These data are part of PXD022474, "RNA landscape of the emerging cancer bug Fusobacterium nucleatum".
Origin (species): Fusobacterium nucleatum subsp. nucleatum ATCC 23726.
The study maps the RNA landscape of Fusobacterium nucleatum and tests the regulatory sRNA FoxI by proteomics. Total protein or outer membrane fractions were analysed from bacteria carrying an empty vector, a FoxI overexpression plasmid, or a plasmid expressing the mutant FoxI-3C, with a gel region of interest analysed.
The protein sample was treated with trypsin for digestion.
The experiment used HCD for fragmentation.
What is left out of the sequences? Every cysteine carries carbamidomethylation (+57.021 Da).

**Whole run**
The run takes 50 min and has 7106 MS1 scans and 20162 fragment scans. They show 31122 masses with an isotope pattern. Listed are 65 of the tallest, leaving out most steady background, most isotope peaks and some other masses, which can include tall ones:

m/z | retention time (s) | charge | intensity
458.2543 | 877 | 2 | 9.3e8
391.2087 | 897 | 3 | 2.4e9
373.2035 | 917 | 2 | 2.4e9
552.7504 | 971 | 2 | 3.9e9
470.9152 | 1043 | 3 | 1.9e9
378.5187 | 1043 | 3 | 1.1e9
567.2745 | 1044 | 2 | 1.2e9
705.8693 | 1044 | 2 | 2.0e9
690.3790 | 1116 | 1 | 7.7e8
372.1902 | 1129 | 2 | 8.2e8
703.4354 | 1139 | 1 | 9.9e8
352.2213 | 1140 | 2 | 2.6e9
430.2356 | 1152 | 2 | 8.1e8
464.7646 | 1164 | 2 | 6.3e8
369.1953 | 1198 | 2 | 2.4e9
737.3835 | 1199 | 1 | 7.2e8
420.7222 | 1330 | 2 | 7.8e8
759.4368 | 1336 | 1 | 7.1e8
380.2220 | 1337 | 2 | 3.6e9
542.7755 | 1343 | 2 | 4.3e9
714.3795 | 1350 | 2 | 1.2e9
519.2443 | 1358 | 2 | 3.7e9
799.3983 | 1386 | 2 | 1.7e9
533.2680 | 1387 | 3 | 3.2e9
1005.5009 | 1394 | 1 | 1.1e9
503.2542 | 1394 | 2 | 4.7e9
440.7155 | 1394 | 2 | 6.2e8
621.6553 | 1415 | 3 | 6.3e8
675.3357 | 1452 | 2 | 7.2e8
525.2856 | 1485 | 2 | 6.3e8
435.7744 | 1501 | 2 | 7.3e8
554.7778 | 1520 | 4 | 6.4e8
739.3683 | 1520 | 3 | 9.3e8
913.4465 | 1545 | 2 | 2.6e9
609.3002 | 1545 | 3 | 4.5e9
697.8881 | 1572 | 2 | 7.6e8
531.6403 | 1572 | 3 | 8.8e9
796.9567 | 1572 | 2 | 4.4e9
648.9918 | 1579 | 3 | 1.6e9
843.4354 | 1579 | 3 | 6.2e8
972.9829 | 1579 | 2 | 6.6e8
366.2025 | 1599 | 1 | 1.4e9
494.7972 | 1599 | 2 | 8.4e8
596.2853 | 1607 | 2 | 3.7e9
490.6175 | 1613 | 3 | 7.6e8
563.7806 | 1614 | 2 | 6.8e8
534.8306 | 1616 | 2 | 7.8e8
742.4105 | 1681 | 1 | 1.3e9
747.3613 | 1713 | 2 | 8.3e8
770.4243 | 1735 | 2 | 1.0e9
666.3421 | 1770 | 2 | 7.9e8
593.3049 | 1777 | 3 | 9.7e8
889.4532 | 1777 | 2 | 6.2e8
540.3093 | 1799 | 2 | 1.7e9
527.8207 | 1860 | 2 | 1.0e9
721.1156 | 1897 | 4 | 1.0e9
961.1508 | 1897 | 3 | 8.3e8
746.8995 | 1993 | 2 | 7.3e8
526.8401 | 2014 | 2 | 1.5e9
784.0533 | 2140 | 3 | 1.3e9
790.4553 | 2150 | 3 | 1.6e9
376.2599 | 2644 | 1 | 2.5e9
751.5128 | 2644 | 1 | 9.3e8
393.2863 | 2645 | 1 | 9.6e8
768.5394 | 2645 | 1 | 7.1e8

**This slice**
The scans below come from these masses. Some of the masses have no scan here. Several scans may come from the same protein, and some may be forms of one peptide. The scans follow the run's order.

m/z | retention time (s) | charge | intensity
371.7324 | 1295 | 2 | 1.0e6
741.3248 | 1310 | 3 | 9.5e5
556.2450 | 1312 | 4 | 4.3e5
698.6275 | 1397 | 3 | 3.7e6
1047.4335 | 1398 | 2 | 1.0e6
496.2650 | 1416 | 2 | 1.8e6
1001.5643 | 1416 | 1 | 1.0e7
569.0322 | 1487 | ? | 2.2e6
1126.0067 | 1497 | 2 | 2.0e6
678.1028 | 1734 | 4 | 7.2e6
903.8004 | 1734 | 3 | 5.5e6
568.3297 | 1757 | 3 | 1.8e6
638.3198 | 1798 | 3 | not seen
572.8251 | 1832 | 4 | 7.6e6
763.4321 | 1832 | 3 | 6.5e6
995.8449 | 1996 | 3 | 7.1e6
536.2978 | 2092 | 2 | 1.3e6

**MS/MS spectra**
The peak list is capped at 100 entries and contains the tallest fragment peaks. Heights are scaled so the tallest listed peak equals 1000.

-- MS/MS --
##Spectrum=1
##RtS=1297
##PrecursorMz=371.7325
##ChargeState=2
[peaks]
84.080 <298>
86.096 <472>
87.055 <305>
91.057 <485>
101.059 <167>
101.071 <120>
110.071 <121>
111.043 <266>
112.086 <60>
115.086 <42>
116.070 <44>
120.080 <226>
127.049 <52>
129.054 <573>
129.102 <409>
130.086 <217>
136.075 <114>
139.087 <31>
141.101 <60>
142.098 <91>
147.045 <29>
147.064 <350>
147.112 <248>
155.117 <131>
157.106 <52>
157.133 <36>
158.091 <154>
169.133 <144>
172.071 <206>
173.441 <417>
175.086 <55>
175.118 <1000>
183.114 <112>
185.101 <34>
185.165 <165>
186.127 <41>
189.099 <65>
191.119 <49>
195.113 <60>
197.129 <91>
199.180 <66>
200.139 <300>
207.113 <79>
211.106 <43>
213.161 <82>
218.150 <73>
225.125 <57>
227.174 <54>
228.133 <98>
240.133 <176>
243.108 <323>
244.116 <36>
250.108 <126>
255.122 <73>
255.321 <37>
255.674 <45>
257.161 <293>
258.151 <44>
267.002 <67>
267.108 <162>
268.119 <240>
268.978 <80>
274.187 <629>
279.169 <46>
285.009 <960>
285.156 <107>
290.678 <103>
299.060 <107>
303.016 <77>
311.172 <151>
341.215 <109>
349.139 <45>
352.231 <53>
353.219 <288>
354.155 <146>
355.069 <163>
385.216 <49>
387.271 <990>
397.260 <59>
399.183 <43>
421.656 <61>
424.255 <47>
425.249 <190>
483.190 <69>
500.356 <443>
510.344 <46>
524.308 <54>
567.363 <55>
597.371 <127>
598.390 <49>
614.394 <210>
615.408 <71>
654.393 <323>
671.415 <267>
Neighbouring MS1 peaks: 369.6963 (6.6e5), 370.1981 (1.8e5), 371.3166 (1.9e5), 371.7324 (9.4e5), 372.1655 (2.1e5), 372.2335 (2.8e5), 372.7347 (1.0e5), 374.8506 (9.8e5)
Interpretation: AGNIIVR
Conf.: very high
Protein: Large ribosomal subunit protein bL27 (rpmA, Q8REI3)
What each peak is: 175.118 (y1); 274.187 (y2); 387.271 (y3); 500.356 (y4); 614.394 (y5); 671.415 (y6); 243.108 (b3); 158.091 (y1-NH3); 257.161 (y2-NH3); 597.371 (y5-NH3); 654.393 (y6-NH3); 101.071 (a2); 285.156 (internal GNI); 341.215 (internal NII); 86.096 (imm L/I); 87.055 (imm N); 112.086 (imm R-NH3)

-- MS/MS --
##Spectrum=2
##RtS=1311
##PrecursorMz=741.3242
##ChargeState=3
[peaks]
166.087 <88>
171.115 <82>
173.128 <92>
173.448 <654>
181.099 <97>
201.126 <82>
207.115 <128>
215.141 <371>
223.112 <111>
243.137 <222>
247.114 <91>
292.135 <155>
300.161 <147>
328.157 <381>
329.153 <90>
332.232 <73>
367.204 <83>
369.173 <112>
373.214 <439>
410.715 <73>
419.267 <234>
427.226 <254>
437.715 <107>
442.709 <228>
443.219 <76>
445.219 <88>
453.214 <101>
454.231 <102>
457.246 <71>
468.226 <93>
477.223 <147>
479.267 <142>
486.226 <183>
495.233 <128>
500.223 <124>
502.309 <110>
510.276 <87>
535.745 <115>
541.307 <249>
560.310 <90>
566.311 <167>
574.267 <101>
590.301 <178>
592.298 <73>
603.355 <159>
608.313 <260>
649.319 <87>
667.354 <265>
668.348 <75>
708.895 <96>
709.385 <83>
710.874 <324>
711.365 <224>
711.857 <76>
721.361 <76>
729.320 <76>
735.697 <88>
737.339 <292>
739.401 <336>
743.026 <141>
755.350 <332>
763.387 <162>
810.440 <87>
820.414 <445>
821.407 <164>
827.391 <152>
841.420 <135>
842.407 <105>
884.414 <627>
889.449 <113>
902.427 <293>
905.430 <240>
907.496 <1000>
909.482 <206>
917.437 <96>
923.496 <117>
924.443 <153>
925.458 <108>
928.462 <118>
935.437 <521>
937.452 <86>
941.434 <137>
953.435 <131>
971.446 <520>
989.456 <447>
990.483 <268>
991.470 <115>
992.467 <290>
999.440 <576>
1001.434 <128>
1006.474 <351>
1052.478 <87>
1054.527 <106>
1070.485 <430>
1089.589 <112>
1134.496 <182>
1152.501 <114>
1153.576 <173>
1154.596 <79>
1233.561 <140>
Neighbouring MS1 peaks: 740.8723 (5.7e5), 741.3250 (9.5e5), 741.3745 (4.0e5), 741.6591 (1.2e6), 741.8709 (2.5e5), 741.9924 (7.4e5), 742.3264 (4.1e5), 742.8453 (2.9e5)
Interpretation: EIVHEM[+15.9949]FSYADGCTM[+15.9949]SGKK
Conf.: very high
Protein: Tyrosine phenol-lyase (tpl, Q8RHM6)
What each peak is: 332.232 (y3); 419.267 (y4); 566.311 (y5); 667.354 (y6); 827.391 (y7); 442.709 (y8++); 999.440 (y9); 500.223 (y9++); 1070.485 (y10); 535.745 (y10++); 243.137 (b2); 479.267 (b4); 608.313 (b5); 755.350 (b6); 902.427 (b7); 989.456 (b8); 495.233 (b8++); 502.309 (y5-CH4SO); 603.355 (y6-CH4SO); 763.387 (y7-CH4SO); 820.414 (y8-CH4SO); 935.437 (y9-CH4SO); 468.226 (y9-CH4SO++); 1006.474 (y10-CH4SO); 1052.478 (y10-H2O); 590.301 (b5-H2O); 737.339 (b6-H2O); 369.173 (b6-H2O++); 884.414 (b7-H2O); 925.458 (b8-CH4SO); 971.446 (b8-H2O); 486.226 (b8-H2O++); 1134.496 (b9-H2O); 215.141 (a2)

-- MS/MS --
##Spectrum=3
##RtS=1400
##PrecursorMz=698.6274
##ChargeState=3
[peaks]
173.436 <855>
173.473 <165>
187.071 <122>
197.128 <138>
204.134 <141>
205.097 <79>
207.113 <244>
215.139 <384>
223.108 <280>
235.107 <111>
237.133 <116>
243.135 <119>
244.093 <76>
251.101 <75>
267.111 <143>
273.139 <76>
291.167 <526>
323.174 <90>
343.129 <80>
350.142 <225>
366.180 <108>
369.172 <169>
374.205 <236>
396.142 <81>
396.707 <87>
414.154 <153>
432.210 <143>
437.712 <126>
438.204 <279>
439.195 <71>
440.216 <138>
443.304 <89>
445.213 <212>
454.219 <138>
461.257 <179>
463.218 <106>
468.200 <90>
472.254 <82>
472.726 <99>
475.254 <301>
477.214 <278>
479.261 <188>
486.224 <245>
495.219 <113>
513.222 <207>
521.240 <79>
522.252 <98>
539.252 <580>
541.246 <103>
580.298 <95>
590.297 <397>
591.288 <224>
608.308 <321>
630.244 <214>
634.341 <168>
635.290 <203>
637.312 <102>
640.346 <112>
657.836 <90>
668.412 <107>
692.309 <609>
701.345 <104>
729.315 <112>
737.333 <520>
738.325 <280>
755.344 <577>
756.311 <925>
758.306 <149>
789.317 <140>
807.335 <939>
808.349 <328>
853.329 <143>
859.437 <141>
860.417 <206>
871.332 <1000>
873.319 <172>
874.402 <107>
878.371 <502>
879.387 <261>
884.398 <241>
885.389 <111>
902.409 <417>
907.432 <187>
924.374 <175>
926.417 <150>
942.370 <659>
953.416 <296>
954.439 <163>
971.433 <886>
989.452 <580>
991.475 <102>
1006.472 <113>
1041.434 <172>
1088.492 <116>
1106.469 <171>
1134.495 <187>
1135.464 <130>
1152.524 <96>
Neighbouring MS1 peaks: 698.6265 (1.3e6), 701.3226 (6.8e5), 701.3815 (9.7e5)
Relative to scan 2, this peptide measures about 128.09 Da lighter. Shared peaks include that scan's b2, b4, b5, b6, b7 and b8. Shifted by that mass: scan 2's y6 to 539.252 (y5 here), y9 to 871.332 (y8 here).
Interpretation: EIVHEM[+15.9949]FSYADGCTM[+15.9949]SGK
Conf.: very high
Protein: Tyrosine phenol-lyase (tpl, Q8RHM6)
What each peak is: 204.134 (y2); 291.167 (y3); 438.204 (y4); 539.252 (y5); 350.142 (y6++); 756.311 (y7); 871.332 (y8); 942.370 (y9); 243.135 (b2); 479.261 (b4); 608.308 (b5); 755.344 (b6); 902.409 (b7); 989.452 (b8); 495.219 (b8++); 1152.524 (b9); 374.205 (y4-CH4SO); 475.254 (y5-CH4SO); 521.240 (y5-H2O); 692.309 (y7-CH4SO); 807.335 (y8-CH4SO); 853.329 (y8-H2O); 878.371 (y9-CH4SO); 1041.434 (y10-CH4SO); 461.257 (b4-H2O); 590.297 (b5-H2O); 737.333 (b6-H2O); 369.172 (b6-H2O++); 884.398 (b7-H2O); 971.433 (b8-H2O); 486.224 (b8-H2O++); 1134.495 (b9-H2O); 215.139 (a2); 187.071 (internal AD); 207.113 (internal FS-CO); 223.108 (internal SY-CO); 235.107 (internal FS); 244.093 (internal ADG); 251.101 (internal SY); 267.111 (internal HE); 366.180 (internal VHE)

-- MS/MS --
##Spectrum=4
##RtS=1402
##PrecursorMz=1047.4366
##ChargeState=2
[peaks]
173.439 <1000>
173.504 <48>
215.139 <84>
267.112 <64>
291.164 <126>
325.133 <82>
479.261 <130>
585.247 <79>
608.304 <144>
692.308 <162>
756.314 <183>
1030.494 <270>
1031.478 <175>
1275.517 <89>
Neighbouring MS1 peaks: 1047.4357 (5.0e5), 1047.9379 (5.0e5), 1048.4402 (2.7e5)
Same neutral mass as scan 3, in a different charge state and at about the same time. Recurring here: that scan's b4, b5, y3 and y7.
Interpretation: EIVHEM[+15.9949]FSYADGCTM[+15.9949]SGK
Conf.: low
Protein: Tyrosine phenol-lyase (tpl, Q8RHM6), if the peptide is right
What each peak is: 291.164 (y3); 756.314 (y7); 479.261 (b4); 608.304 (b5); 692.308 (y7-CH4SO); 215.139 (a2)

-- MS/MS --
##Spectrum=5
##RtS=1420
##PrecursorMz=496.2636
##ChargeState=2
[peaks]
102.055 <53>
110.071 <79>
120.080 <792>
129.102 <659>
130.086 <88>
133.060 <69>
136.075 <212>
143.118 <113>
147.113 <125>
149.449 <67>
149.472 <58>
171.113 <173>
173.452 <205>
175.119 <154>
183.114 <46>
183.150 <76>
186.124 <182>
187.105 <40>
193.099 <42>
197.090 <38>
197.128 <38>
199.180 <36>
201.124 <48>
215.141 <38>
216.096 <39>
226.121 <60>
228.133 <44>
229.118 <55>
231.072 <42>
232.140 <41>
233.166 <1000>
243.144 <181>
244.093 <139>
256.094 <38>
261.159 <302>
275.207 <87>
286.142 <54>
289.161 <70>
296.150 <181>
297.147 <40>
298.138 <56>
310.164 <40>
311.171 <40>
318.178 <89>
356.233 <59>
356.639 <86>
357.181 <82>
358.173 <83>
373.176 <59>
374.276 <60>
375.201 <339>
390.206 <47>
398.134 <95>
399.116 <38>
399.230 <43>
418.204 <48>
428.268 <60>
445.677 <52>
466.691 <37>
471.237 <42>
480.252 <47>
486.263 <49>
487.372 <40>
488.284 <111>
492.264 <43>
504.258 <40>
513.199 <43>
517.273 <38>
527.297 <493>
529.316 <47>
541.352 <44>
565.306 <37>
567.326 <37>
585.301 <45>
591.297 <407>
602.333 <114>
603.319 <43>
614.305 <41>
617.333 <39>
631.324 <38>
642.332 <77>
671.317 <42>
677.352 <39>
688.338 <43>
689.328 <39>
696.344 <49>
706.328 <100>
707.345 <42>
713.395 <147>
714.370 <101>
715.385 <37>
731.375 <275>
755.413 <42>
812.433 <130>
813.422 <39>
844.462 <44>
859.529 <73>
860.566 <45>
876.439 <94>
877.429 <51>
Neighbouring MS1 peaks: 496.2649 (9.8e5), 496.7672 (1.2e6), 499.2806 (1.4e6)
Interpretation: FIENIGGKN
Conf.: very high
Protein: Protein-arginine rhamnosyltransferase (HMPREF0397_0607, D5RBM2)
What each peak is: 133.060 (y1); 318.178 (y3); 375.201 (y4); 488.284 (y5); 602.333 (y6); 844.462 (y8); 261.159 (b2); 390.206 (b3); 617.333 (b5); 731.375 (b7); 243.144 (y2-H2O); 358.173 (y4-NH3); 585.301 (y6-NH3); 357.181 (y7-H2O++); 233.166 (a2); 356.233 (internal IGGK); 102.055 (imm E); 120.080 (imm F)

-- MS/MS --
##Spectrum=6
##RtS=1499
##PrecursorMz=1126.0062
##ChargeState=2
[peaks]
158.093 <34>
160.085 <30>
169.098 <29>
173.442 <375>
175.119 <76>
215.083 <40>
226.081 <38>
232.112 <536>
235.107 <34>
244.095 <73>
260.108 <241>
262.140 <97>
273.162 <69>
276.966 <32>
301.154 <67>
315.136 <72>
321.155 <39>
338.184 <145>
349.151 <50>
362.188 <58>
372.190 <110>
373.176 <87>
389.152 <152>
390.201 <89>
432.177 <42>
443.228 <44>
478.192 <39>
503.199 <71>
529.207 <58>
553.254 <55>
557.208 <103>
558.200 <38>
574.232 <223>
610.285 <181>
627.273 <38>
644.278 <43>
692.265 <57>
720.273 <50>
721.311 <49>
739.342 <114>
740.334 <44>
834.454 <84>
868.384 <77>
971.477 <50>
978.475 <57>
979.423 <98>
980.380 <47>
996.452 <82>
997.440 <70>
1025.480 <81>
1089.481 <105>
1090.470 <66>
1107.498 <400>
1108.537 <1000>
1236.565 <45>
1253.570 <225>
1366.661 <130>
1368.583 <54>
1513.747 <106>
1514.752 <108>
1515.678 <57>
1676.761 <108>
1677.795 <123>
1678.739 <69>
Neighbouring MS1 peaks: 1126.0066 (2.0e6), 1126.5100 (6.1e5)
Interpretation: CVENAYFIKEQEEGYQDK at M+1
Conf.: very high
Protein: Tyrosine phenol-lyase (tpl, Q8RHM6)
What each peak is: 262.140 (y2); 390.201 (y3); 553.254 (y4); 610.285 (y5); 739.342 (y6); 868.384 (y7); 996.452 (y8); 1253.570 (y10); 1366.661 (y11); 1513.747 (y12); 1676.761 (y13); 260.108 (b2); 389.152 (b3); 503.199 (b4); 574.232 (b5); 997.440 (b8); 372.190 (y3-H2O); 373.176 (y3-NH3); 721.311 (y6-H2O); 557.208 (b5-NH3); 720.273 (b6-NH3); 979.423 (b8-H2O); 1108.537 (b9-NH3); 1236.565 (b10-H2O); 232.112 (a2); 235.107 (internal AY); 244.095 (internal EN); 349.151 (internal NAY); 1514.752 (y12 iso1)

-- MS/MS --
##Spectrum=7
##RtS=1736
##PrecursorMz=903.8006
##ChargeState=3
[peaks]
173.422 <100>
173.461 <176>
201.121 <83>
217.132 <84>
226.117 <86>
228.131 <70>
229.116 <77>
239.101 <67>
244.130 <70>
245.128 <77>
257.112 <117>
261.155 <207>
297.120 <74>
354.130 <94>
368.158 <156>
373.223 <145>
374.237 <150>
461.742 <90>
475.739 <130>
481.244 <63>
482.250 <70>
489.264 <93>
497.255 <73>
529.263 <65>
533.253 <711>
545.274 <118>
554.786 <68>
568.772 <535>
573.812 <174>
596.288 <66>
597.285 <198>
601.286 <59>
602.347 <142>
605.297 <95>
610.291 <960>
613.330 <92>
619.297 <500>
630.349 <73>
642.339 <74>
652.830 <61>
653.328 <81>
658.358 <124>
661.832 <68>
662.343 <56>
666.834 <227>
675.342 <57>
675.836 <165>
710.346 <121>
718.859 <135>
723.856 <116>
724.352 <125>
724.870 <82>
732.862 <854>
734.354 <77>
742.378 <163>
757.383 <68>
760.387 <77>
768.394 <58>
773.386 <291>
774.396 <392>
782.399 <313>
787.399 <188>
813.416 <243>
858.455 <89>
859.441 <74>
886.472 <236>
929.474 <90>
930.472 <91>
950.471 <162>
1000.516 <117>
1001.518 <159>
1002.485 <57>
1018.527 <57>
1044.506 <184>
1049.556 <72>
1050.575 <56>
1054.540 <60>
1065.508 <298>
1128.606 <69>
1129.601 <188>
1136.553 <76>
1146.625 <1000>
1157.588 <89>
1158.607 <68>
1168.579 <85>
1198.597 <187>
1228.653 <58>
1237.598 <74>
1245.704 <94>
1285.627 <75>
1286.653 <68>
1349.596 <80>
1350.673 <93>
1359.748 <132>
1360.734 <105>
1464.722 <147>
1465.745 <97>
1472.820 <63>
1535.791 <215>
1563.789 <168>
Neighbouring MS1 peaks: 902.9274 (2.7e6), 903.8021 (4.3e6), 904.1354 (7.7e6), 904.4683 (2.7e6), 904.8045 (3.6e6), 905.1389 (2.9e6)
Interpretation: DIIRDEAHDATLNVPFKGDIDLNK
Conf.: very high
Protein: Tyrosine phenol-lyase (tpl, Q8RHM6)
What each peak is: 261.155 (y2); 374.237 (y3); 489.264 (y4); 602.347 (y5); 774.396 (y7); 1049.556 (y9); 1146.625 (y10); 573.812 (y10++); 1245.704 (y11); 1359.748 (y12); 1472.820 (y13); 229.116 (b2); 613.330 (b5); 742.378 (b6); 813.416 (b7); 950.471 (b8); 475.739 (b8++); 1065.508 (b9); 533.253 (b9++); 1136.553 (b10); 568.772 (b10++); 1237.598 (b11); 619.297 (b11++); 1350.673 (b12); 675.836 (b12++); 1464.722 (b13); 732.862 (b13++); 1563.789 (b14); 782.399 (b14++); 1054.540 (b19++); 1168.579 (b21++); 244.130 (y2-NH3); 757.383 (y7-NH3); 1128.606 (y10-H2O); 1129.601 (y10-NH3); 1228.653 (y11-NH3); 724.352 (b6-H2O); 610.291 (b11-H2O++); 666.834 (b12-H2O++); 723.856 (b13-H2O++); 773.386 (b14-H2O++); 201.121 (a2); 1535.791 (a14); 245.128 (internal PF); 373.223 (internal PFK); 545.274 (internal PFKGD); 658.358 (internal PFKGDI)

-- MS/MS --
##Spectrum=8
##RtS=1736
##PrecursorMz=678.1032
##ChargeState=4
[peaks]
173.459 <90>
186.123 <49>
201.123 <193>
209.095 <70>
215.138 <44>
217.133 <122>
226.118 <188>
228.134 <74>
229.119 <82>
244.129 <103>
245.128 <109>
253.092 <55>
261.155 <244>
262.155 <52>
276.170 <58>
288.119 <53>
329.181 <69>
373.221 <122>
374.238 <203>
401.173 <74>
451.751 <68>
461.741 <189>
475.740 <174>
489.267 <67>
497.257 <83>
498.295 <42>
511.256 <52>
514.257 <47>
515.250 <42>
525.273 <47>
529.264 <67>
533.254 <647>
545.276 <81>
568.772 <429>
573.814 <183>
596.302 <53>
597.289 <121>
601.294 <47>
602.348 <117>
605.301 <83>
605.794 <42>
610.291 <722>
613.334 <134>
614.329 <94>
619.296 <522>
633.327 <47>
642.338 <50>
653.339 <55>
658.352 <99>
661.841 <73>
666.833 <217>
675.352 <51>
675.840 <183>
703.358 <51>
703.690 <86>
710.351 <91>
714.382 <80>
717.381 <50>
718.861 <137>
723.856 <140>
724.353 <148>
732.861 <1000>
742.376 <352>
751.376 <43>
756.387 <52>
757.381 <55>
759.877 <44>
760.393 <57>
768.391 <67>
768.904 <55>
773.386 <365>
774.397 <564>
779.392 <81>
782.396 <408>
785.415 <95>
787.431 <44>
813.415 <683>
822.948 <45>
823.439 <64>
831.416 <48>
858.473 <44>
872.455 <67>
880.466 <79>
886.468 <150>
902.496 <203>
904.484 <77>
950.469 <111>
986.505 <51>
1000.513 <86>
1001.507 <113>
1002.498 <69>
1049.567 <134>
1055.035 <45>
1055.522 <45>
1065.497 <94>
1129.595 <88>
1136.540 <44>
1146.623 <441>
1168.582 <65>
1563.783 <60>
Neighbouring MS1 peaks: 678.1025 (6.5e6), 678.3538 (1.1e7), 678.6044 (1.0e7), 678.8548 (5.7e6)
Same neutral mass as scan 7, at another charge and at about the same time. Recurring here: that scan's y2, y3, y4, y5, y7, y9, y10 and y10++.
Interpretation: DIIRDEAHDATLNVPFKGDIDLNK
Conf.: very high
Protein: Tyrosine phenol-lyase (tpl, Q8RHM6)
What each peak is: 261.155 (y2); 374.238 (y3); 489.267 (y4); 602.348 (y5); 717.381 (y6); 774.397 (y7); 902.496 (y8); 451.751 (y8++); 1049.567 (y9); 1146.623 (y10); 573.814 (y10++); 787.431 (y14++); 822.948 (y15++); 880.466 (y16++); 229.119 (b2); 613.334 (b5); 742.376 (b6); 813.415 (b7); 950.469 (b8); 475.740 (b8++); 1065.497 (b9); 533.254 (b9++); 1136.540 (b10); 568.772 (b10++); 619.296 (b11++); 675.840 (b12++); 732.861 (b13++); 1563.783 (b14); 782.396 (b14++); 703.358 (b19+++); 1168.582 (b21++); 779.392 (b21+++); 244.129 (y2-NH3); 756.387 (y7-H2O); 757.381 (y7-NH3); 1129.595 (y10-NH3); 596.302 (b5-NH3); 610.291 (b11-H2O++); 666.833 (b12-H2O++); 723.856 (b13-H2O++); 773.386 (b14-H2O++); 201.123 (a2); 714.382 (a6); 785.415 (a7); 186.123 (internal KG); 215.138 (internal TL); 217.133 (internal PF-CO); 228.134 (internal LN); 245.128 (internal PF); 253.092 (internal HD); 276.170 (internal FK); 288.119 (internal DAT); 329.181 (internal TLN); 545.276 (internal PFKGD); 703.690 (b19+++ iso1); 724.353 (b13-H2O++ iso1)

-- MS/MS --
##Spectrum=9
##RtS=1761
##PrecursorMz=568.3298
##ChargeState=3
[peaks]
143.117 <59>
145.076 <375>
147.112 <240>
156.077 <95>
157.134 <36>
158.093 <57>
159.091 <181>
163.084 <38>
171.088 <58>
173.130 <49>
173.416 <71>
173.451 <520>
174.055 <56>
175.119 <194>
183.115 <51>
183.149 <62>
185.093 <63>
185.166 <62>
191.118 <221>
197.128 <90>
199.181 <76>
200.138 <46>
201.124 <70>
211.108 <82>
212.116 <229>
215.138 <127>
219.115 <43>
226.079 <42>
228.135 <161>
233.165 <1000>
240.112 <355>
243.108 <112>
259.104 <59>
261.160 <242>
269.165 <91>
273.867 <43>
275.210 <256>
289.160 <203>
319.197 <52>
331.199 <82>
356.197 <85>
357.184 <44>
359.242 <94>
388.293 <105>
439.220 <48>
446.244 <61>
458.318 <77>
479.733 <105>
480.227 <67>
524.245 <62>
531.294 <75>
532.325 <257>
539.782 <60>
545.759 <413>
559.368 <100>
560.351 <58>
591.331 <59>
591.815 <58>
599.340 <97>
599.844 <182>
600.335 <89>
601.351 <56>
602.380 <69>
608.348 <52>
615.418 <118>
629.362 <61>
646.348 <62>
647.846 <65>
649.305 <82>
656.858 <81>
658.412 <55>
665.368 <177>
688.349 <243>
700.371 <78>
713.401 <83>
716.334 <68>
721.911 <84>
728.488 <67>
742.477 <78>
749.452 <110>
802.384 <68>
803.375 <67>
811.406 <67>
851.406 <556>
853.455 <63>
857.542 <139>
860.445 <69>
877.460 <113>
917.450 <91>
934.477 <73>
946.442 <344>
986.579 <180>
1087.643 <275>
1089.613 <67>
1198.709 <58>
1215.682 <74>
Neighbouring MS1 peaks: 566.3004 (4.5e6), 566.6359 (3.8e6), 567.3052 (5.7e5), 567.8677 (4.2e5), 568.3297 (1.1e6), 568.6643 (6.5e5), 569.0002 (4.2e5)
Interpretation: FIINQTEEINLIKK
Conf.: very high
Protein: Protein-arginine rhamnosyltransferase (HMPREF0397_0607, D5RBM2)
What each peak is: 147.112 (y1); 275.210 (y2); 388.293 (y3); 615.418 (y5); 728.488 (y6); 857.542 (y7); 986.579 (y8); 1087.643 (y9); 1215.682 (y10); 608.348 (y10++); 665.368 (y11++); 721.911 (y12++); 261.160 (b2); 599.340 (y10-H2O++); 599.844 (y10-NH3++); 656.858 (y11-NH3++); 713.401 (y12-NH3++); 700.371 (b6-NH3); 233.165 (a2)

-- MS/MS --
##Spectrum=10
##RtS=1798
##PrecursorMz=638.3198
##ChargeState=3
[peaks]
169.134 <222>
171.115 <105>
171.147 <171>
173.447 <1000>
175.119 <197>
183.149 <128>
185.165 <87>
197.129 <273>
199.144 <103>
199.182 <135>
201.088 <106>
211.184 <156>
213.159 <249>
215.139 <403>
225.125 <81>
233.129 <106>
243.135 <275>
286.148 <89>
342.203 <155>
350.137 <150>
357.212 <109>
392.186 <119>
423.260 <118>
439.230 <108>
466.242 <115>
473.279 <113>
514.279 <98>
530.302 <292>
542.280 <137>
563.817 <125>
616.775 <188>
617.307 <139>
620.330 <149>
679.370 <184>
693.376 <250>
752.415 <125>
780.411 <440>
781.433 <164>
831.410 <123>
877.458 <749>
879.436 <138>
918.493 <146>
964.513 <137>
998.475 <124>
Interpretation: EIVVVYEGM[+15.9949]PSYGGLAGR
Conf.: low
Other contenders: ELVVVYEGM[+15.9949]PSYGGLAGR (low)
Mass alone cannot separate the I and L versions.
Protein: Tyrosine phenol-lyase (tpl, Q8RHM6)
What each peak is, assuming the first: 175.119 (y1); 473.279 (y5); 530.302 (y6); 693.376 (y7); 780.411 (y8); 877.458 (y9); 439.230 (y9++); 243.135 (b2); 342.203 (b3); 286.148 (y3-NH3); 225.125 (b2-H2O); 423.260 (b4-H2O); 215.139 (a2); 350.137 (internal YEG)

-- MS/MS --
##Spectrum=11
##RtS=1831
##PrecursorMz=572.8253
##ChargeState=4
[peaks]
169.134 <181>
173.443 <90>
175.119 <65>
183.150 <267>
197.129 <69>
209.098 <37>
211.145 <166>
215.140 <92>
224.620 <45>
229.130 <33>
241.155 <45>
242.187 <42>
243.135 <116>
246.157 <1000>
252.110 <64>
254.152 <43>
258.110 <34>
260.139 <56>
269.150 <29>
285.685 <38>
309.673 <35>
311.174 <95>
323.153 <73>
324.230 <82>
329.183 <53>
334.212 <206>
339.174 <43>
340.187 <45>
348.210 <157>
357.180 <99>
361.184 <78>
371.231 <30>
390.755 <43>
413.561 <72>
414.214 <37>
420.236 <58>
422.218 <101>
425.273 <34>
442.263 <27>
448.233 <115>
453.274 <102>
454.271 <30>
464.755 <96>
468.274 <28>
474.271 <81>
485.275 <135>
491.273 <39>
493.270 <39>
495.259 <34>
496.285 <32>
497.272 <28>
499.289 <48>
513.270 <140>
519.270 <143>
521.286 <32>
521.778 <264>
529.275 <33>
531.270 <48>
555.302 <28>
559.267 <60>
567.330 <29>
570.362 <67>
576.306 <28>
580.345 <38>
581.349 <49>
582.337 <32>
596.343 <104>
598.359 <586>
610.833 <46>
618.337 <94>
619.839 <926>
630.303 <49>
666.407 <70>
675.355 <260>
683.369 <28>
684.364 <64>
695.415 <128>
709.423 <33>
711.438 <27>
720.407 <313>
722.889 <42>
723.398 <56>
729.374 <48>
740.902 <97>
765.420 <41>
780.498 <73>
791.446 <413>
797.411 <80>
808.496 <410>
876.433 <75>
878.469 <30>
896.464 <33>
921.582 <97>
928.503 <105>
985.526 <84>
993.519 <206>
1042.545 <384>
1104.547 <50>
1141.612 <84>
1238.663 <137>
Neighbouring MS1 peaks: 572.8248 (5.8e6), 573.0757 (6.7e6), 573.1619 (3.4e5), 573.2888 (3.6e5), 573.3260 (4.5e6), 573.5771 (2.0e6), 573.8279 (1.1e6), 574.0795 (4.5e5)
Interpretation: LKEAGVPILEPVGGHAVFLDAR
Conf.: very high
Protein: Tyrosine phenol-lyase (tpl, Q8RHM6)
What each peak is: 175.119 (y1); 246.157 (y2); 361.184 (y3); 474.271 (y4); 311.174 (y5++); 720.407 (y6); 791.446 (y7); 928.503 (y8); 464.755 (y8++); 985.526 (y9); 493.270 (y9++); 329.183 (y9+++); 1042.545 (y10); 521.778 (y10++); 1141.612 (y11); 1238.663 (y12); 619.839 (y12++); 413.561 (y12+++); 684.364 (y13++); 740.902 (y14++); 242.187 (b2); 371.231 (b3); 442.263 (b4); 499.289 (b5); 598.359 (b6); 695.415 (b7); 348.210 (b7++); 808.496 (b8); 921.582 (b9); 229.130 (y2-NH3); 610.833 (y12-H2O++); 675.355 (y13-H2O++); 580.345 (b6-H2O); 570.362 (a6); 780.498 (a8); 169.134 (internal VP-CO); 183.150 (internal PI-CO); 197.129 (internal VP); 211.145 (internal PI); 215.140 (internal LE-CO); 243.135 (internal LE); 252.110 (internal GGH); 254.152 (internal GVP); 258.110 (internal EAG); 324.230 (internal PIL); 340.187 (internal LEP); 357.180 (internal EAGV); 448.233 (internal PVGGH); 453.274 (internal PILE); 519.270 (internal PVGGHA)

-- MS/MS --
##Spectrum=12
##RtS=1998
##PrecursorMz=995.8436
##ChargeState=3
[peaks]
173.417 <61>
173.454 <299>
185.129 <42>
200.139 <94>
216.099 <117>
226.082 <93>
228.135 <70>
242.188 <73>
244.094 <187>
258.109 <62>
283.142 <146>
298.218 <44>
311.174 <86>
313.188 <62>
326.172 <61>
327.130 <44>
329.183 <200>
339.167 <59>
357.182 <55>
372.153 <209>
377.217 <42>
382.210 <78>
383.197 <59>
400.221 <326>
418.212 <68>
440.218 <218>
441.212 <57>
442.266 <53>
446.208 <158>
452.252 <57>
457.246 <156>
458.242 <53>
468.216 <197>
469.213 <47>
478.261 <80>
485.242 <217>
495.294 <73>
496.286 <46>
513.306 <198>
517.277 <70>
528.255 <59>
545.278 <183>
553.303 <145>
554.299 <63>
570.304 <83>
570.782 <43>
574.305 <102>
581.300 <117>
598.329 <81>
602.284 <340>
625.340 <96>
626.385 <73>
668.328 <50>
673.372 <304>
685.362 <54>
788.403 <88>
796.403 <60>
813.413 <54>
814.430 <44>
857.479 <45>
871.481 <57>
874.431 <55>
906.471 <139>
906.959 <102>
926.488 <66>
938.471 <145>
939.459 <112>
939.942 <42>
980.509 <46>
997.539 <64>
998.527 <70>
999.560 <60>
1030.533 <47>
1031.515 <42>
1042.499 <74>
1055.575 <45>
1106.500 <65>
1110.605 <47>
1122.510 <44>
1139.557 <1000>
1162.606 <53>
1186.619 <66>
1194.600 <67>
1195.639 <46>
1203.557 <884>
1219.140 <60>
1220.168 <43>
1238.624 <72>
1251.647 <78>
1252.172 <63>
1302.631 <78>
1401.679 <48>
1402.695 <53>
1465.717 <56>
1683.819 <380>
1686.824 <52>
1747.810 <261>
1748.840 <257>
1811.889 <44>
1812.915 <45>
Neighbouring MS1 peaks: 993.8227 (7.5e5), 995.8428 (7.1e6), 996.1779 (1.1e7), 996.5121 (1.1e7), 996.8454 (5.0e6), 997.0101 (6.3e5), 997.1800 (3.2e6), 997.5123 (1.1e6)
Interpretation: GAENILSQIAIKPGQYVPGNM[+15.9949]YFTTTR
Conf.: very high
Protein: Tyrosine phenol-lyase (tpl, Q8RHM6)
What each peak is: 377.217 (y3); 478.261 (y4); 625.340 (y5); 788.403 (y6); 468.216 (y7++); 1106.500 (y9); 1203.557 (y10); 602.284 (y10++); 1302.631 (y11); 1465.717 (y12); 1747.810 (y15); 874.431 (y15++); 938.471 (y16++); 1030.533 (y18++); 1194.600 (y21++); 258.109 (b3); 372.153 (b4); 485.242 (b5); 598.329 (b6); 685.362 (b7); 813.413 (b8); 926.488 (b9); 997.539 (b10); 1110.605 (b11); 1042.499 (y9-CH4SO); 1139.557 (y10-CH4SO); 1238.624 (y11-CH4SO); 1683.819 (y15-CH4SO); 998.527 (y18-CH4SO++); 581.300 (b6-NH3); 668.328 (b7-NH3); 796.403 (b8-NH3); 980.509 (b10-NH3); 457.246 (a5); 283.142 (internal PGQ); 311.174 (internal LSQ-H2O); 313.188 (internal QIA); 329.183 (internal LSQ); 339.167 (internal ENI-H2O); 357.182 (internal ENI); 400.221 (internal SQIA); 442.266 (internal ILSQ); 446.208 (internal PGQY); 545.278 (internal PGQYV)

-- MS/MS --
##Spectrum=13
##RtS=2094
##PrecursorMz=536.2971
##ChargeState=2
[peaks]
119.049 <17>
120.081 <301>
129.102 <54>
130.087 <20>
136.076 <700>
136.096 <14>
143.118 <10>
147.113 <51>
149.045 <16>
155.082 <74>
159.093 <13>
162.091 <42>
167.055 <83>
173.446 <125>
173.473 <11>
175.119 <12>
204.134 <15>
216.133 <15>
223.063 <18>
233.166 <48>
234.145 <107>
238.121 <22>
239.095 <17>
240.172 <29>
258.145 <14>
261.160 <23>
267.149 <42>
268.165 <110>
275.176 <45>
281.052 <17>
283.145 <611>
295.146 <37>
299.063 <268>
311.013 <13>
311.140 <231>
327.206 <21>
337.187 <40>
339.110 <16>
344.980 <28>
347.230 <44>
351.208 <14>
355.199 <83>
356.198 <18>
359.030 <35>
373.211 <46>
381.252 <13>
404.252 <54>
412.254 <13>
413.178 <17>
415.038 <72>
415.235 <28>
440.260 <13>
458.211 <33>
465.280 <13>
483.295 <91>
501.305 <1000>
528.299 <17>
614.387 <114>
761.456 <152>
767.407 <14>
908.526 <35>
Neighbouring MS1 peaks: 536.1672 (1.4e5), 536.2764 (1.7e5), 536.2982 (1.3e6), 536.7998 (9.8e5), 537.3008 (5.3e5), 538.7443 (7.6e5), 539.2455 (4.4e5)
Interpretation: YFFIPGLSK
Conf.: very high
Protein: Protein-arginine rhamnosyltransferase (HMPREF0397_0607, D5RBM2)
What each peak is: 147.113 (y1); 234.145 (y2); 347.230 (y3); 404.252 (y4); 501.305 (y5); 614.387 (y6); 761.456 (y7); 908.526 (y8); 311.140 (b2); 458.211 (b3); 129.102 (y1-H2O); 130.087 (y1-NH3); 216.133 (y2-H2O); 483.295 (y5-H2O); 283.145 (a2); 155.082 (internal PG); 233.166 (internal FI-CO); 258.145 (internal GLS); 261.160 (internal FI); 267.149 (internal FF-CO); 268.165 (internal IPG); 295.146 (internal FF); 355.199 (internal PGLS); 381.252 (internal IPGL); 415.235 (internal FIPG); 120.081 (imm F); 136.076 (imm Y)

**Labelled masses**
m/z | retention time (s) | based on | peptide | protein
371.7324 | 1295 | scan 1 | AGNIIVR | rpmA
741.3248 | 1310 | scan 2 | EIVHEM[+15.9949]FSYADGCTM[+15.9949]SGKK | tpl
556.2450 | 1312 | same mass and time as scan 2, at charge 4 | EIVHEM[+15.9949]FSYADGCTM[+15.9949]SGKK | tpl
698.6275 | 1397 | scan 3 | EIVHEM[+15.9949]FSYADGCTM[+15.9949]SGK | tpl
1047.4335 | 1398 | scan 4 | EIVHEM[+15.9949]FSYADGCTM[+15.9949]SGK (uncertain) | tpl, if the peptide is right
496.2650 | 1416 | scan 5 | FIENIGGKN | Protein-arginine rhamnosyltransferase (D5RBM2)
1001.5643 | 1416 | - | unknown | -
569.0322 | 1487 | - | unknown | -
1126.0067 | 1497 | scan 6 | CVENAYFIKEQEEGYQDK at M+1 | tpl
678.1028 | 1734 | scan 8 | DIIRDEAHDATLNVPFKGDIDLNK | tpl
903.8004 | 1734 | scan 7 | DIIRDEAHDATLNVPFKGDIDLNK | tpl
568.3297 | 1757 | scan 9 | FIINQTEEINLIKK | Protein-arginine rhamnosyltransferase (D5RBM2)
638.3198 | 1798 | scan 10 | EIVVVYEGM[+15.9949]PSYGGLAGR (I or L uncertain) | tpl
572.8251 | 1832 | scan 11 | LKEAGVPILEPVGGHAVFLDAR | tpl
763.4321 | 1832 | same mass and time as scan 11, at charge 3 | LKEAGVPILEPVGGHAVFLDAR | tpl
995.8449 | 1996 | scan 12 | GAENILSQIAIKPGQYVPGNM[+15.9949]YFTTTR | tpl
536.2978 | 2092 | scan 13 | YFFIPGLSK | Protein-arginine rhamnosyltransferase (D5RBM2)

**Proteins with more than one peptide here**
- Scans 2, 3, 6, 7, 8, 10, 11 and 12: 7 peptides of Tyrosine phenol-lyase (tpl, Q8RHM6). These scans cover residues 104-130, 142-165, 221-238, 242-260, 283-300 and 332-353 of its 460 residues. Scan 4 may belong here too.
- Scans 5, 9 and 13: 3 peptides of Protein-arginine rhamnosyltransferase (HMPREF0397_0607, D5RBM2). These scans cover residues 40-53, 127-135 and 342-350 of its 350 residues.